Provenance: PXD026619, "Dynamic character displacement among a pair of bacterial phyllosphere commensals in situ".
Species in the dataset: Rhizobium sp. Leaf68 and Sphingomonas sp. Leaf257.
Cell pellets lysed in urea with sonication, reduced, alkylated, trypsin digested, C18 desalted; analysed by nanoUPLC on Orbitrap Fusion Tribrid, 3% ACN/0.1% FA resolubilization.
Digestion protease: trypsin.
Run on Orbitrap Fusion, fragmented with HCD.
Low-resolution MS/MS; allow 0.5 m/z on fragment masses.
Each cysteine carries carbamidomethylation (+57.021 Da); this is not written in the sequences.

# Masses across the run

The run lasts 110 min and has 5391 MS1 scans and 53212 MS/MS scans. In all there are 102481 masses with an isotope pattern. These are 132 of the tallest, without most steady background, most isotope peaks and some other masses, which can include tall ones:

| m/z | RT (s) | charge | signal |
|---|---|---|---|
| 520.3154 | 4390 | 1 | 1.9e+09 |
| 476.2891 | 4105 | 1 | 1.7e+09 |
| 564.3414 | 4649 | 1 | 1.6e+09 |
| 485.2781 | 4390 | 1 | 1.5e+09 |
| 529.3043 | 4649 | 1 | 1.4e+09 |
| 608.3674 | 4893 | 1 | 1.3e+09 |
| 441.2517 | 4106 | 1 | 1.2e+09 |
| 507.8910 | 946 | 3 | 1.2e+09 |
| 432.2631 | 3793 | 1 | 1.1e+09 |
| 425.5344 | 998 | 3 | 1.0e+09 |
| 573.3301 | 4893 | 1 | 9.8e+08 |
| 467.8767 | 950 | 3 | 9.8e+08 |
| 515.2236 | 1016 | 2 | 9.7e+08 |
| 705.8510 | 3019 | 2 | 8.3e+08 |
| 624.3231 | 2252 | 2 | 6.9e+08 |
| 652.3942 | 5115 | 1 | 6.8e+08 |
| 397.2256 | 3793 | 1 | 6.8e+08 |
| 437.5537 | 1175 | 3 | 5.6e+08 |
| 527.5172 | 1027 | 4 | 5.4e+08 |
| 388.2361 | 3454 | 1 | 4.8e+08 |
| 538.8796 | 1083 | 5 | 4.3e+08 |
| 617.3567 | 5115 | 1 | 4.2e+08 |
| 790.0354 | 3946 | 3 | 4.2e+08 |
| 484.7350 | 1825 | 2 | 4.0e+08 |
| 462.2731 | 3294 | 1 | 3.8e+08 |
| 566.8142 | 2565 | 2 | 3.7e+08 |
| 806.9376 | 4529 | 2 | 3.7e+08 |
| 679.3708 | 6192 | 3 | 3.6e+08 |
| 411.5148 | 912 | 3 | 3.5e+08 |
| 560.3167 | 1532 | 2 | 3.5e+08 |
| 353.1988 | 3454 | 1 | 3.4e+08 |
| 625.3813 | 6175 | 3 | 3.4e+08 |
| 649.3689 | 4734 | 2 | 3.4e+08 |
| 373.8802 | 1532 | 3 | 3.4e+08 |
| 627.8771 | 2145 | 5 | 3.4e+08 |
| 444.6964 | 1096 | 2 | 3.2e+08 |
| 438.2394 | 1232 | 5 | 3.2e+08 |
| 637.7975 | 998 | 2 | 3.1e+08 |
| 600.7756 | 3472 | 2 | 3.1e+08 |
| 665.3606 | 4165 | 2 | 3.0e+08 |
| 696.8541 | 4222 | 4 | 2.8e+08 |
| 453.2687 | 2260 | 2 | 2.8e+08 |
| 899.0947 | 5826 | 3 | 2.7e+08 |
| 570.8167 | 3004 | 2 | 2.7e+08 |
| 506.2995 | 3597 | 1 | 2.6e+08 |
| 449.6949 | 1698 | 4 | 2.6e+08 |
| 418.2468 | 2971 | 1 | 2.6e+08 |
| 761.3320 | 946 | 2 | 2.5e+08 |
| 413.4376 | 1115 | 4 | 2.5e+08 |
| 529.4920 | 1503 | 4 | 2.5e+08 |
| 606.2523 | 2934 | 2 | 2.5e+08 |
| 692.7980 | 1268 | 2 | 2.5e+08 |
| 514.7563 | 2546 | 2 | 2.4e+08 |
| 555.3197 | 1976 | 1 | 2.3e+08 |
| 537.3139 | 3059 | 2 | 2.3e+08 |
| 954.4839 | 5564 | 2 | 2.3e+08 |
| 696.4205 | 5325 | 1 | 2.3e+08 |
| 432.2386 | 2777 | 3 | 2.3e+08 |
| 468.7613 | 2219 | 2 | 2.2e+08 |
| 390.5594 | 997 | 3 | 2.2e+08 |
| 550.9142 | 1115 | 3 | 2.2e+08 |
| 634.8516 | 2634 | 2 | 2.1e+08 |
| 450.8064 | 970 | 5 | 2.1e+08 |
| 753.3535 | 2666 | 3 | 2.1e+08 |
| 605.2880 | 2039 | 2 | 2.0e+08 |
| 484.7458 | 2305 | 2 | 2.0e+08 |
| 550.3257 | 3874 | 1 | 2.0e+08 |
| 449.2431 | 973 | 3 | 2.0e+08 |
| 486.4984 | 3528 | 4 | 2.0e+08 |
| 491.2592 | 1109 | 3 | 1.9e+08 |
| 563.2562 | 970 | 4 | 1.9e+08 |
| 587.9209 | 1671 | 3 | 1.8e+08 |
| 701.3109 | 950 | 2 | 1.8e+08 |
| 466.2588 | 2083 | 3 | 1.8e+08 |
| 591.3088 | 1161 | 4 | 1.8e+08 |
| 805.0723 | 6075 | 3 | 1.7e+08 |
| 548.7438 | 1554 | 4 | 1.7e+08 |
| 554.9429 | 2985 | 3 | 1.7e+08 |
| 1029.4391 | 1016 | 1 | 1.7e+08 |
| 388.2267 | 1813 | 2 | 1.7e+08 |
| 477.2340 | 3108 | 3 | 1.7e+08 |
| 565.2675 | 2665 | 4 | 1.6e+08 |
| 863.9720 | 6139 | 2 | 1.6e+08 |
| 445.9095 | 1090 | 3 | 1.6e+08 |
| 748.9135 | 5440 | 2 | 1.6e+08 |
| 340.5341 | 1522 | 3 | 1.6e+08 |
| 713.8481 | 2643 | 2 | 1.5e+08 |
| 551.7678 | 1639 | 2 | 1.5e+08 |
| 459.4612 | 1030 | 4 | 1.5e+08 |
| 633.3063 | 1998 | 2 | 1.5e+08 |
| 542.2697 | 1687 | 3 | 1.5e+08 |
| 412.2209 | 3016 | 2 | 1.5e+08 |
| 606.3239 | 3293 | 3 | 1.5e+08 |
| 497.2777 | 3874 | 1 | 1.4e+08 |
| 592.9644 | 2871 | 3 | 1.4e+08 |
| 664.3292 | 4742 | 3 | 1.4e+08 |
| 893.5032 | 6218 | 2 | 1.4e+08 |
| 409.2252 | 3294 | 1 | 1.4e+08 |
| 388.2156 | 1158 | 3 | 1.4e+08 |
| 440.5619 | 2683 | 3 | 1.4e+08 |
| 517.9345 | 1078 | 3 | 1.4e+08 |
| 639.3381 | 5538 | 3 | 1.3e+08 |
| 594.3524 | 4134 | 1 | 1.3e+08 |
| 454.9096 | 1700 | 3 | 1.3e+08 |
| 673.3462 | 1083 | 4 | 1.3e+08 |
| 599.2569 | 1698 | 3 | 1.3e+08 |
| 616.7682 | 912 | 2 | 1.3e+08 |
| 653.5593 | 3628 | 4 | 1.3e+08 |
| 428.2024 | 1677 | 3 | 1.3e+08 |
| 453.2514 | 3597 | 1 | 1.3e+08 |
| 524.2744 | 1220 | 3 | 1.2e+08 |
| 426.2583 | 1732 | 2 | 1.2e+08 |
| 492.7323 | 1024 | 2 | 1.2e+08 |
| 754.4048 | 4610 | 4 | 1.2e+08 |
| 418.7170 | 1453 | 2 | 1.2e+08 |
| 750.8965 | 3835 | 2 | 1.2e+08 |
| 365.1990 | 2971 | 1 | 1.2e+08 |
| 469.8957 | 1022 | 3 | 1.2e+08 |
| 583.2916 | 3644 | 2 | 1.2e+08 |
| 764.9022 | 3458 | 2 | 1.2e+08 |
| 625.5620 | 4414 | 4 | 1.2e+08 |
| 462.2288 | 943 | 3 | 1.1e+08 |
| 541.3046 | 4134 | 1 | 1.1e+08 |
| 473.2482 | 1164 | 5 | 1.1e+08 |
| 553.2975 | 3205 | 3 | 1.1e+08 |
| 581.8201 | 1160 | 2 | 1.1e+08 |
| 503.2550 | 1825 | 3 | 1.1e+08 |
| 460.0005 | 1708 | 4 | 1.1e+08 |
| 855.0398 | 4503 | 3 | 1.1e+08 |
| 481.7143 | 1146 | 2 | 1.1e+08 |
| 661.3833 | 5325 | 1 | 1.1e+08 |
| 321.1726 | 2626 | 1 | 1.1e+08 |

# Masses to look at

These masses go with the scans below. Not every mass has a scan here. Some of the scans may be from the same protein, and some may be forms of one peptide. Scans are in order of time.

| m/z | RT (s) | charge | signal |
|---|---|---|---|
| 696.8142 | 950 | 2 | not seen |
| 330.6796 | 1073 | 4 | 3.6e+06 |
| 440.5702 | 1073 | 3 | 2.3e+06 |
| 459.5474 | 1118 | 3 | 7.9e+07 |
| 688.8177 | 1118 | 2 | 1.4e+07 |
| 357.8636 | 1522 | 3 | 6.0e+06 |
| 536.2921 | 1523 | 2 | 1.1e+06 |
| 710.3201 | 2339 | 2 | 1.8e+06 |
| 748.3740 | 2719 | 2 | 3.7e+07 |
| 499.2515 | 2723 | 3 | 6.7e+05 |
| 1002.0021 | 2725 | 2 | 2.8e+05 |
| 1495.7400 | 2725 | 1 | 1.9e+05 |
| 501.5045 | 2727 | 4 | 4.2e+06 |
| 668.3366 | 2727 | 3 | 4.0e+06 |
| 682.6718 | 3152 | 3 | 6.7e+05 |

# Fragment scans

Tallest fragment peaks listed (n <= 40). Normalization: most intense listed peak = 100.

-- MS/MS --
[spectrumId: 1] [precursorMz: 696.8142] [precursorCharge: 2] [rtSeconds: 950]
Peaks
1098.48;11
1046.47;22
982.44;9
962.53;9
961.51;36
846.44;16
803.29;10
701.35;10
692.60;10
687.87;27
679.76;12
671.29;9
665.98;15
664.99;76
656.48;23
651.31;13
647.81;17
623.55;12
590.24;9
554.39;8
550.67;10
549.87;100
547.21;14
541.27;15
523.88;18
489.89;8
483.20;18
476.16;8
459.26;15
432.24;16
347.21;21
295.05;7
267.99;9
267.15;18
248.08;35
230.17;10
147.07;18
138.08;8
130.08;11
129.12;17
Top hit: M[Oxidation]FHDQQNEVTK (99%)
From: a variant or close relative of Glutathione-dependent formaldehyde dehydrogenase (N4G62_01635, A0ABU5LLC0, Sphingomonas sanguinis)
Interpreted peaks: {"y1-18": 129.12, "y1": 147.07, "y2-18": 230.17, "y2": 248.08, "a2": 267.15, "b2": 295.05, "y3": 347.21, "b3": 432.24, "y4-17 or b7(2+)": 459.26, "y4": 476.16, "b8(2+)": 523.88, "b4": 547.21, "y9(2+)": 549.87, "y5": 590.24, "y10(2+)": 623.55, "precursor-18(2+)": 687.87, "y6-17": 701.35, "b6": 803.29, "y7": 846.44, "y8": 961.51, "y8 13C": 962.53, "b8": 1046.47, "y9": 1098.48}

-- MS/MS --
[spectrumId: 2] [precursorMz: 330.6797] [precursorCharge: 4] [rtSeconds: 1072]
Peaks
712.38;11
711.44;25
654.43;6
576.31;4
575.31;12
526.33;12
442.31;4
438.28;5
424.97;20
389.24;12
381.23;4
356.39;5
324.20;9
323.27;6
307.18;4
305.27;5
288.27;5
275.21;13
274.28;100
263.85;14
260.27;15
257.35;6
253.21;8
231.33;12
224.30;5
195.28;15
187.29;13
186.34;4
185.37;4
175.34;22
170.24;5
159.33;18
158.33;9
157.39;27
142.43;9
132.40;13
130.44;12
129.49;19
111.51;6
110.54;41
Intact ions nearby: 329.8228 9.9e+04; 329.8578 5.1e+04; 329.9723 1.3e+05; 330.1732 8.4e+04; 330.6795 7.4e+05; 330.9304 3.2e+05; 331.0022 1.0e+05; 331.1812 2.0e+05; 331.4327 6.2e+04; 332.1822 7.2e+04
Top hit: ALTWHGKHDVR (98%)
From: Glutathione-dependent formaldehyde dehydrogenase (N4G62_01635, A0ABU5LLC0, Sphingomonas sanguinis)
Interpreted peaks: {"y3(2+)": 195.28, "y4(2+)": 263.85, "y2": 274.28, "b5(2+)": 305.27, "y6(2+)": 356.39, "y3": 389.24, "y7(2+)": 424.97, "y4": 526.33, "y5": 654.43, "y6": 711.44, "y6 13C": 712.38}

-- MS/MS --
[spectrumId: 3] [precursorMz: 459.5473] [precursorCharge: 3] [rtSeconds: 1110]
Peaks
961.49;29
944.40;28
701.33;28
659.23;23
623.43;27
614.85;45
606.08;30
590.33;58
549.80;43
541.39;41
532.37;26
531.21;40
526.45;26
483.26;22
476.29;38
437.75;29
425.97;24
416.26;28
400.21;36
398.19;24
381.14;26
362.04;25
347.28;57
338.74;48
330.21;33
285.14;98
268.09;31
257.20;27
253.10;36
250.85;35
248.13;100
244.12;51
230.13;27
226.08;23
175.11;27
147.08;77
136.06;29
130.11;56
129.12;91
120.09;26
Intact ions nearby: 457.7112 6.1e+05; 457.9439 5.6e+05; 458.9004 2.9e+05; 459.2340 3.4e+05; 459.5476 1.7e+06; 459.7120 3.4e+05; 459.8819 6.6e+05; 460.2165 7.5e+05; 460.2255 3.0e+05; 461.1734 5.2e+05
Relative to scan 1, this peptide measures about 15.99 Da lighter. The peaks in common include scan 1's y1, y2, y3, y4, y5, y8, y9(2+) and y10(2+). Shifted by that mass: scan 1's b3 to 416.26, b4 to 531.21.
Top hit: MFHDQQNEVTK (99%)
From: a variant or close relative of Glutathione-dependent formaldehyde dehydrogenase (N4G62_01635, A0ABU5LLC0, Sphingomonas sanguinis)
Interpreted peaks: {"imm(F)": 120.09, "y1-18": 129.12, "y1": 147.08, "y2-18": 230.13, "y2": 248.13, "b5(2+)": 330.21, "y3": 347.28, "b3-18": 398.19, "b3": 416.26, "y4": 476.29, "b4": 531.21, "y9(2+)": 549.80, "y5": 590.33, "y10(2+)": 623.43, "b5": 659.23, "y6-17": 701.33, "y8-17": 944.40, "y8": 961.49}

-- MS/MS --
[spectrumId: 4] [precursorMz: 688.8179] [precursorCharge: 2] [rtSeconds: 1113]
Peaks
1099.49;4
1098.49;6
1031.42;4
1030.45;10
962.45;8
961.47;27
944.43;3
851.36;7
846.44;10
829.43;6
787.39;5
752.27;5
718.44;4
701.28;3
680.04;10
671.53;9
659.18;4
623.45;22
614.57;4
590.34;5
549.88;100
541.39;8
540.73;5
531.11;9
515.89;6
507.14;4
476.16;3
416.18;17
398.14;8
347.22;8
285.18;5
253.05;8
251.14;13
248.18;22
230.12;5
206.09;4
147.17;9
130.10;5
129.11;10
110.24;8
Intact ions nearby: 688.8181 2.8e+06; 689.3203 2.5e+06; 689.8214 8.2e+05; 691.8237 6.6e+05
The same neutral mass as scan 3, at another charge and at about the same time. Recurring here: scan 3's y1, y2, y3, y4, y5, y8, y9(2+) and y10(2+).
Top hit: MFHDQQNEVTK (99%)
From: a variant or close relative of Glutathione-dependent formaldehyde dehydrogenase (N4G62_01635, A0ABU5LLC0, Sphingomonas sanguinis)
Interpreted peaks: {"imm(H)": 110.24, "y1-18": 129.11, "y1": 147.17, "y2-18": 230.12, "y2": 248.18, "a2": 251.14, "y3": 347.22, "b3-18": 398.14, "b3": 416.18, "y4": 476.16, "b8(2+)": 515.89, "b4": 531.11, "y9-18(2+)": 540.73, "y9(2+)": 549.88, "y5": 590.34, "y10(2+)": 623.45, "b5": 659.18, "precursor-18(2+)": 680.04, "y6-17": 701.28, "y6": 718.44, "b6": 787.39, "y7-17": 829.43, "y7": 846.44, "y8-17": 944.43, "y8": 961.47, "y8 13C": 962.45, "b8": 1030.45, "b8 13C": 1031.42, "y9": 1098.49, "y9 13C": 1099.49}

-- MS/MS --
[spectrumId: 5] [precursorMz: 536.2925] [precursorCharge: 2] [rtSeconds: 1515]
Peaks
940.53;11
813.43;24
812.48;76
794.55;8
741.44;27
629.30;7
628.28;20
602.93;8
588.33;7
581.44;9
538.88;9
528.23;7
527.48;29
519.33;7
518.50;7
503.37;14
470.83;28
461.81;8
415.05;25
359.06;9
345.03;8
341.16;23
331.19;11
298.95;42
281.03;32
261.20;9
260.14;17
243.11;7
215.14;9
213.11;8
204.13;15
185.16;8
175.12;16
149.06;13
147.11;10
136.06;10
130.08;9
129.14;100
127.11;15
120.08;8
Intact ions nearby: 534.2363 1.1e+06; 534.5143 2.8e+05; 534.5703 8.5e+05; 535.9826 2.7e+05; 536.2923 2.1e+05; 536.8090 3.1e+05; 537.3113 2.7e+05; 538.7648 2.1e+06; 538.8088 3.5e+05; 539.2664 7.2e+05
Top hit: MKALTWHGK (99%)
From: Glutathione-dependent formaldehyde dehydrogenase (N4G62_01635, A0ABU5LLC0, Sphingomonas sanguinis)
Interpreted peaks: {"y1-18": 129.14, "y1": 147.11, "y2": 204.13, "b2-17": 243.11, "b2": 260.14, "b3": 331.19, "y3": 341.16, "y8-18(2+)": 461.81, "y8(2+)": 470.83, "precursor-18(2+)": 527.48, "y5": 628.28, "y5 13C": 629.30, "y6": 741.44, "y7": 812.48, "y7 13C": 813.43, "y8": 940.53}

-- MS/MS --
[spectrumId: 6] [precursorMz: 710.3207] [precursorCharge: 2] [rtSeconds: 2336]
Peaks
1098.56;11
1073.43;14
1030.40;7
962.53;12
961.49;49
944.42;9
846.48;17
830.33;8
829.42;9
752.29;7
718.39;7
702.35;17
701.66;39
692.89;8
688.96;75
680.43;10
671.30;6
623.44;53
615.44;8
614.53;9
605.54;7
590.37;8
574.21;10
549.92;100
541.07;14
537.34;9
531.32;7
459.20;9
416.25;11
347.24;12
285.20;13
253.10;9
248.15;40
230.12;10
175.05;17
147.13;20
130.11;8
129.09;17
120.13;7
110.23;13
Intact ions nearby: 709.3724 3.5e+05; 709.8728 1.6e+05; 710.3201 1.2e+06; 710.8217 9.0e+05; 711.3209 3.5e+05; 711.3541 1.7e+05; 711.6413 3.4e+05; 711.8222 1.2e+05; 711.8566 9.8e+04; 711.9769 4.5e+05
Relative to scan 4, this peptide measures about 43.01 Da heavier. Shared peaks include that scan's y3, y5, y6, y7, y8, y9, y9(2+) and y10(2+). Moved by the same mass, divided by the ion's charge: scan 4's b3 to 459.20, b4 to 574.21, b5 to 702.35, b8 to 1073.43, b8(2+) to 537.34.
Top hit: [Carbamyl]-MFHDQQNEVTK (90%)
From: a variant or close relative of Glutathione-dependent formaldehyde dehydrogenase (N4G62_01635, A0ABU5LLC0, Sphingomonas sanguinis)
Interpreted peaks: {"imm(H)": 110.23, "imm(F)": 120.13, "y1-18": 129.09, "y1": 147.13, "b1": 175.05, "y2-18": 230.12, "y2": 248.15, "y3": 347.24, "b3": 459.20, "b8(2+)": 537.34, "y9(2+)": 549.92, "b4": 574.21, "y5": 590.37, "y10-18(2+)": 614.53, "y10(2+)": 623.44, "precursor-18(2+)": 701.66, "b5": 702.35, "y6": 718.39, "y7-17": 829.42, "y7": 846.48, "b7": 944.42, "y8": 961.49, "y8 13C": 962.53, "b8": 1073.43, "y9": 1098.56}

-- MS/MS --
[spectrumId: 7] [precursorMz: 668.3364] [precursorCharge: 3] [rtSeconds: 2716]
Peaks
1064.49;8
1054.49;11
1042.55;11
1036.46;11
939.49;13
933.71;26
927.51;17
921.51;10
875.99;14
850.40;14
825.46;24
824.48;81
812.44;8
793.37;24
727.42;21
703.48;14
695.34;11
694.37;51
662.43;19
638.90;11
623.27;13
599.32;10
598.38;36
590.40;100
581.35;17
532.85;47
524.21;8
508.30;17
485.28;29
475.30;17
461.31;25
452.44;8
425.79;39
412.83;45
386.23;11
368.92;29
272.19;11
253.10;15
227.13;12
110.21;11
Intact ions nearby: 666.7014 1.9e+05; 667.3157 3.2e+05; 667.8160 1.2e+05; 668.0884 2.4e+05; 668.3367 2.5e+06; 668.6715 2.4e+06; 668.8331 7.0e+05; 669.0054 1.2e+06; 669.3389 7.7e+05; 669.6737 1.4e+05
Top hit: HDVRIDNVDDPEIVNPR (99%)
From: Glutathione-dependent formaldehyde dehydrogenase (N4G62_01635, A0ABU5LLC0, Sphingomonas sanguinis)
Interpreted peaks: {"b2": 253.10, "y2": 272.19, "b6(2+)": 368.92, "y3": 386.23, "y7(2+)": 412.83, "b7(2+)": 425.79, "y8-18(2+)": 461.31, "b8(2+)": 475.30, "y4": 485.28, "b4": 508.30, "b9-17(2+) or b9-18(2+)": 524.21, "b9(2+)": 532.85, "y5-17 or b10-18(2+)": 581.35, "b10(2+)": 590.40, "y5": 598.38, "y5 13C": 599.32, "b11(2+)": 638.90, "precursor-18(3+)": 662.43, "b12-18(2+)": 694.37, "b12(2+)": 703.48, "y6": 727.42, "y7": 824.48, "y7 13C": 825.46, "b7": 850.40, "y15(2+)": 875.99, "y8-18 or a8": 921.51, "y16(2+)": 933.71, "y8": 939.49, "y9": 1054.49, "b9": 1064.49}

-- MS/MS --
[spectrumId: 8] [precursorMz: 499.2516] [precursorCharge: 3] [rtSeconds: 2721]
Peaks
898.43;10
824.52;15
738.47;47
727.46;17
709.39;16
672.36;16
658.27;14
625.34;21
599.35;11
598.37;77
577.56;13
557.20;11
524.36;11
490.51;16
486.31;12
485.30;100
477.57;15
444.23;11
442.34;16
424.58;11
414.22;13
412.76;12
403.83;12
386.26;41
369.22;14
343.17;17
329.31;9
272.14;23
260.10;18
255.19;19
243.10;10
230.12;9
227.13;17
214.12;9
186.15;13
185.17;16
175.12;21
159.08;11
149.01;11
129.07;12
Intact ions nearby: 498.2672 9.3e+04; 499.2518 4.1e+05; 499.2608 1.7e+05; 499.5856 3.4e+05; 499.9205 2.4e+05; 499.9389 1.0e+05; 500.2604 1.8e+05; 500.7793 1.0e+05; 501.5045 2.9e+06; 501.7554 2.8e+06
Relative to scan 7, this peptide measures about 507.25 Da lighter. Shared peaks include that scan's y2, y3, y4, y5, y6, y7 and y7(2+). Shifted by that mass: that scan's b7 to 343.17 (b3 here), b9 to 557.20 (b5 here).
Top hit: IDNVDDPEIVNPR (99%)
From: Glutathione-dependent formaldehyde dehydrogenase (N4G62_01635, A0ABU5LLC0, Sphingomonas sanguinis)
Interpreted peaks: {"y1": 175.12, "y2-17": 255.19, "y2": 272.14, "b3": 343.17, "y3-17": 369.22, "y3": 386.26, "y7(2+)": 412.76, "a4": 414.22, "b4": 442.34, "y4": 485.30, "y4 13C": 486.31, "b5": 557.20, "y10(2+)": 577.56, "y5": 598.37, "y5 13C": 599.35, "b6": 672.36, "y6-18": 709.39, "y6": 727.46, "y7": 824.52, "b8": 898.43}

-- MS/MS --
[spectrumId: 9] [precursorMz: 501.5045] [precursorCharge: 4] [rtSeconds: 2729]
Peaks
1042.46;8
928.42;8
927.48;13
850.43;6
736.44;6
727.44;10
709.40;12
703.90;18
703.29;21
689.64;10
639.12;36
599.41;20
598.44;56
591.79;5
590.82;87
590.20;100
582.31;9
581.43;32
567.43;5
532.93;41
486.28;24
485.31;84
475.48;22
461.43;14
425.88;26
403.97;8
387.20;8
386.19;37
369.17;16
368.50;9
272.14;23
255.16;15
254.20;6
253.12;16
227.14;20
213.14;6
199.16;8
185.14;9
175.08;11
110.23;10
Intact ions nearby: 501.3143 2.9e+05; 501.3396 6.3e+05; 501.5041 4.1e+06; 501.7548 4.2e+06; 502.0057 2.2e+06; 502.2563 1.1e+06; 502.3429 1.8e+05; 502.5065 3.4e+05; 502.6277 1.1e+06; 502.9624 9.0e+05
Same neutral mass as scan 7, at another charge and at about the same time. Shared peaks include that scan's b10(2+), b11(2+), b12(2+), y2, y3, y4, y5 and y6.
Top hit: HDVRIDNVDDPEIVNPR (99%)
From: Glutathione-dependent formaldehyde dehydrogenase (N4G62_01635, A0ABU5LLC0, Sphingomonas sanguinis)
Interpreted peaks: {"y1": 175.08, "b2": 253.12, "y2": 272.14, "y3-17 or b6(2+)": 369.17, "y3": 386.19, "y3 13C": 387.20, "b7(2+)": 425.88, "y8-18(2+)": 461.43, "b8(2+)": 475.48, "y4": 485.31, "y4 13C": 486.28, "b9(2+)": 532.93, "b10-18(2+) or y5-17": 581.43, "b10(2+)": 590.20, "y5": 598.44, "y5 13C": 599.41, "b11(2+)": 639.12, "b12(2+)": 703.29, "y6-18": 709.40, "y6": 727.44, "b6": 736.44, "b7": 850.43}

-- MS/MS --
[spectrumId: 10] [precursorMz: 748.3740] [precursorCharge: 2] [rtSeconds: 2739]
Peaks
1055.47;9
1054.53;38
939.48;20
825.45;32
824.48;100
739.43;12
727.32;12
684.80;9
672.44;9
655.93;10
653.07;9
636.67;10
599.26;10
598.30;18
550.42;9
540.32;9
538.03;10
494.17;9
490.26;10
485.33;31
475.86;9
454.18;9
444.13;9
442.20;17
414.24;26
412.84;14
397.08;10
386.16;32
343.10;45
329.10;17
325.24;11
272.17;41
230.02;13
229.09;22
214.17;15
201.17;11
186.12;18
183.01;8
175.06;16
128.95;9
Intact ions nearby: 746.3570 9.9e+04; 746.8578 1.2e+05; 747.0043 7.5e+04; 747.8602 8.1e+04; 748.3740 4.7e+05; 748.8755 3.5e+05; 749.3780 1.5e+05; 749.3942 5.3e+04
The same neutral mass as scan 8, in a different charge state and at about the same time. The peaks in common include that scan's y1, y2, y3, y4, y5, y6, y7 and y7(2+).
Top hit: IDNVDDPEIVNPR (99%)
From: Glutathione-dependent formaldehyde dehydrogenase (N4G62_01635, A0ABU5LLC0, Sphingomonas sanguinis)
Interpreted peaks: {"y1": 175.06, "a2": 201.17, "b2": 229.09, "y2": 272.17, "b3-18": 325.24, "b3": 343.10, "y3": 386.16, "y7(2+)": 412.84, "a4": 414.24, "b4": 442.20, "y4": 485.33, "b5-17": 540.32, "y5": 598.30, "y6": 727.32, "precursor-18(2+)": 739.43, "y7": 824.48, "y7 13C": 825.45, "y8": 939.48, "y9": 1054.53, "y9 13C": 1055.47}

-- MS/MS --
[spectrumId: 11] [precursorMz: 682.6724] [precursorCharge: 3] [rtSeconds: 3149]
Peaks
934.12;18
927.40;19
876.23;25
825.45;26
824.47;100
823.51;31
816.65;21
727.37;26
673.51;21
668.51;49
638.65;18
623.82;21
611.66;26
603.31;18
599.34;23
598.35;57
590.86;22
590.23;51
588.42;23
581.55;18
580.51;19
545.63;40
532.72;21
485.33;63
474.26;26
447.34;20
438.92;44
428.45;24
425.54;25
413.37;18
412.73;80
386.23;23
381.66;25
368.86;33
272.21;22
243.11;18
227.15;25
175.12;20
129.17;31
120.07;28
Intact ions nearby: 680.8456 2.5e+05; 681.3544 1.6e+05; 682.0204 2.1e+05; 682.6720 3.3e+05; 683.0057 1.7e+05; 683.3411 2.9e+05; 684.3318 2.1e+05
Top hit: [Carbamyl]-HDVRIDNVDDPEIVNPR (40%)
From: Glutathione-dependent formaldehyde dehydrogenase (N4G62_01635, A0ABU5LLC0, Sphingomonas sanguinis), if the peptide is right
Interpreted peaks: {"y1": 175.12, "y4(2+)": 243.11, "y2": 272.21, "y3": 386.23, "y7(2+)": 412.73, "b7(2+)": 447.34, "y4": 485.33, "y5": 598.35, "y5 13C": 599.34, "b10(2+)": 611.66, "y6": 727.37, "y7": 824.47, "y7 13C": 825.45, "y15(2+)": 876.23, "b16-18(2+)": 927.40}

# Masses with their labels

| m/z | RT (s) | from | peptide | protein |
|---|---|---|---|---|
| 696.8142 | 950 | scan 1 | M[Oxidation]FHDQQNEVTK | a variant or close relative of Glutathione-dependent formaldehyde dehydrogenase (A0ABU5LLC0) |
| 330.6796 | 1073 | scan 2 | ALTWHGKHDVR | Glutathione-dependent formaldehyde dehydrogenase (A0ABU5LLC0) |
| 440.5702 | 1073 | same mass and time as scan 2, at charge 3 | ALTWHGKHDVR | Glutathione-dependent formaldehyde dehydrogenase (A0ABU5LLC0) |
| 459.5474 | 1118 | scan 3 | MFHDQQNEVTK | a variant or close relative of Glutathione-dependent formaldehyde dehydrogenase (A0ABU5LLC0) |
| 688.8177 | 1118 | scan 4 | MFHDQQNEVTK | a variant or close relative of Glutathione-dependent formaldehyde dehydrogenase (A0ABU5LLC0) |
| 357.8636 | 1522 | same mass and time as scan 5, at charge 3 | MKALTWHGK | Glutathione-dependent formaldehyde dehydrogenase (A0ABU5LLC0) |
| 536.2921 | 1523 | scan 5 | MKALTWHGK | Glutathione-dependent formaldehyde dehydrogenase (A0ABU5LLC0) |
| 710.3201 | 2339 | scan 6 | [Carbamyl]-MFHDQQNEVTK | a variant or close relative of Glutathione-dependent formaldehyde dehydrogenase (A0ABU5LLC0) |
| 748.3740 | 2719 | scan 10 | IDNVDDPEIVNPR | Glutathione-dependent formaldehyde dehydrogenase (A0ABU5LLC0) |
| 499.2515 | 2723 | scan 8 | IDNVDDPEIVNPR | Glutathione-dependent formaldehyde dehydrogenase (A0ABU5LLC0) |
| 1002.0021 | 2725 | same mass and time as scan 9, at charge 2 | HDVRIDNVDDPEIVNPR | Glutathione-dependent formaldehyde dehydrogenase (A0ABU5LLC0) |
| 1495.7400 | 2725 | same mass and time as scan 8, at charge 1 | IDNVDDPEIVNPR | Glutathione-dependent formaldehyde dehydrogenase (A0ABU5LLC0) |
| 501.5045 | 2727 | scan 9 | HDVRIDNVDDPEIVNPR | Glutathione-dependent formaldehyde dehydrogenase (A0ABU5LLC0) |
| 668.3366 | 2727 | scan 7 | HDVRIDNVDDPEIVNPR | Glutathione-dependent formaldehyde dehydrogenase (A0ABU5LLC0) |
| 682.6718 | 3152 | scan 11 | [Carbamyl]-HDVRIDNVDDPEIVNPR (only a guess) | Glutathione-dependent formaldehyde dehydrogenase (A0ABU5LLC0), if the peptide is right |

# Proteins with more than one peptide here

- Scans 1, 2, 3, 4, 5, 6, 7, 8, 9 and 10: 5 peptides of Glutathione-dependent formaldehyde dehydrogenase (N4G62_01635, A0ABU5LLC0, Sphingomonas sanguinis) or of its close relatives. Scan 11 may belong here too.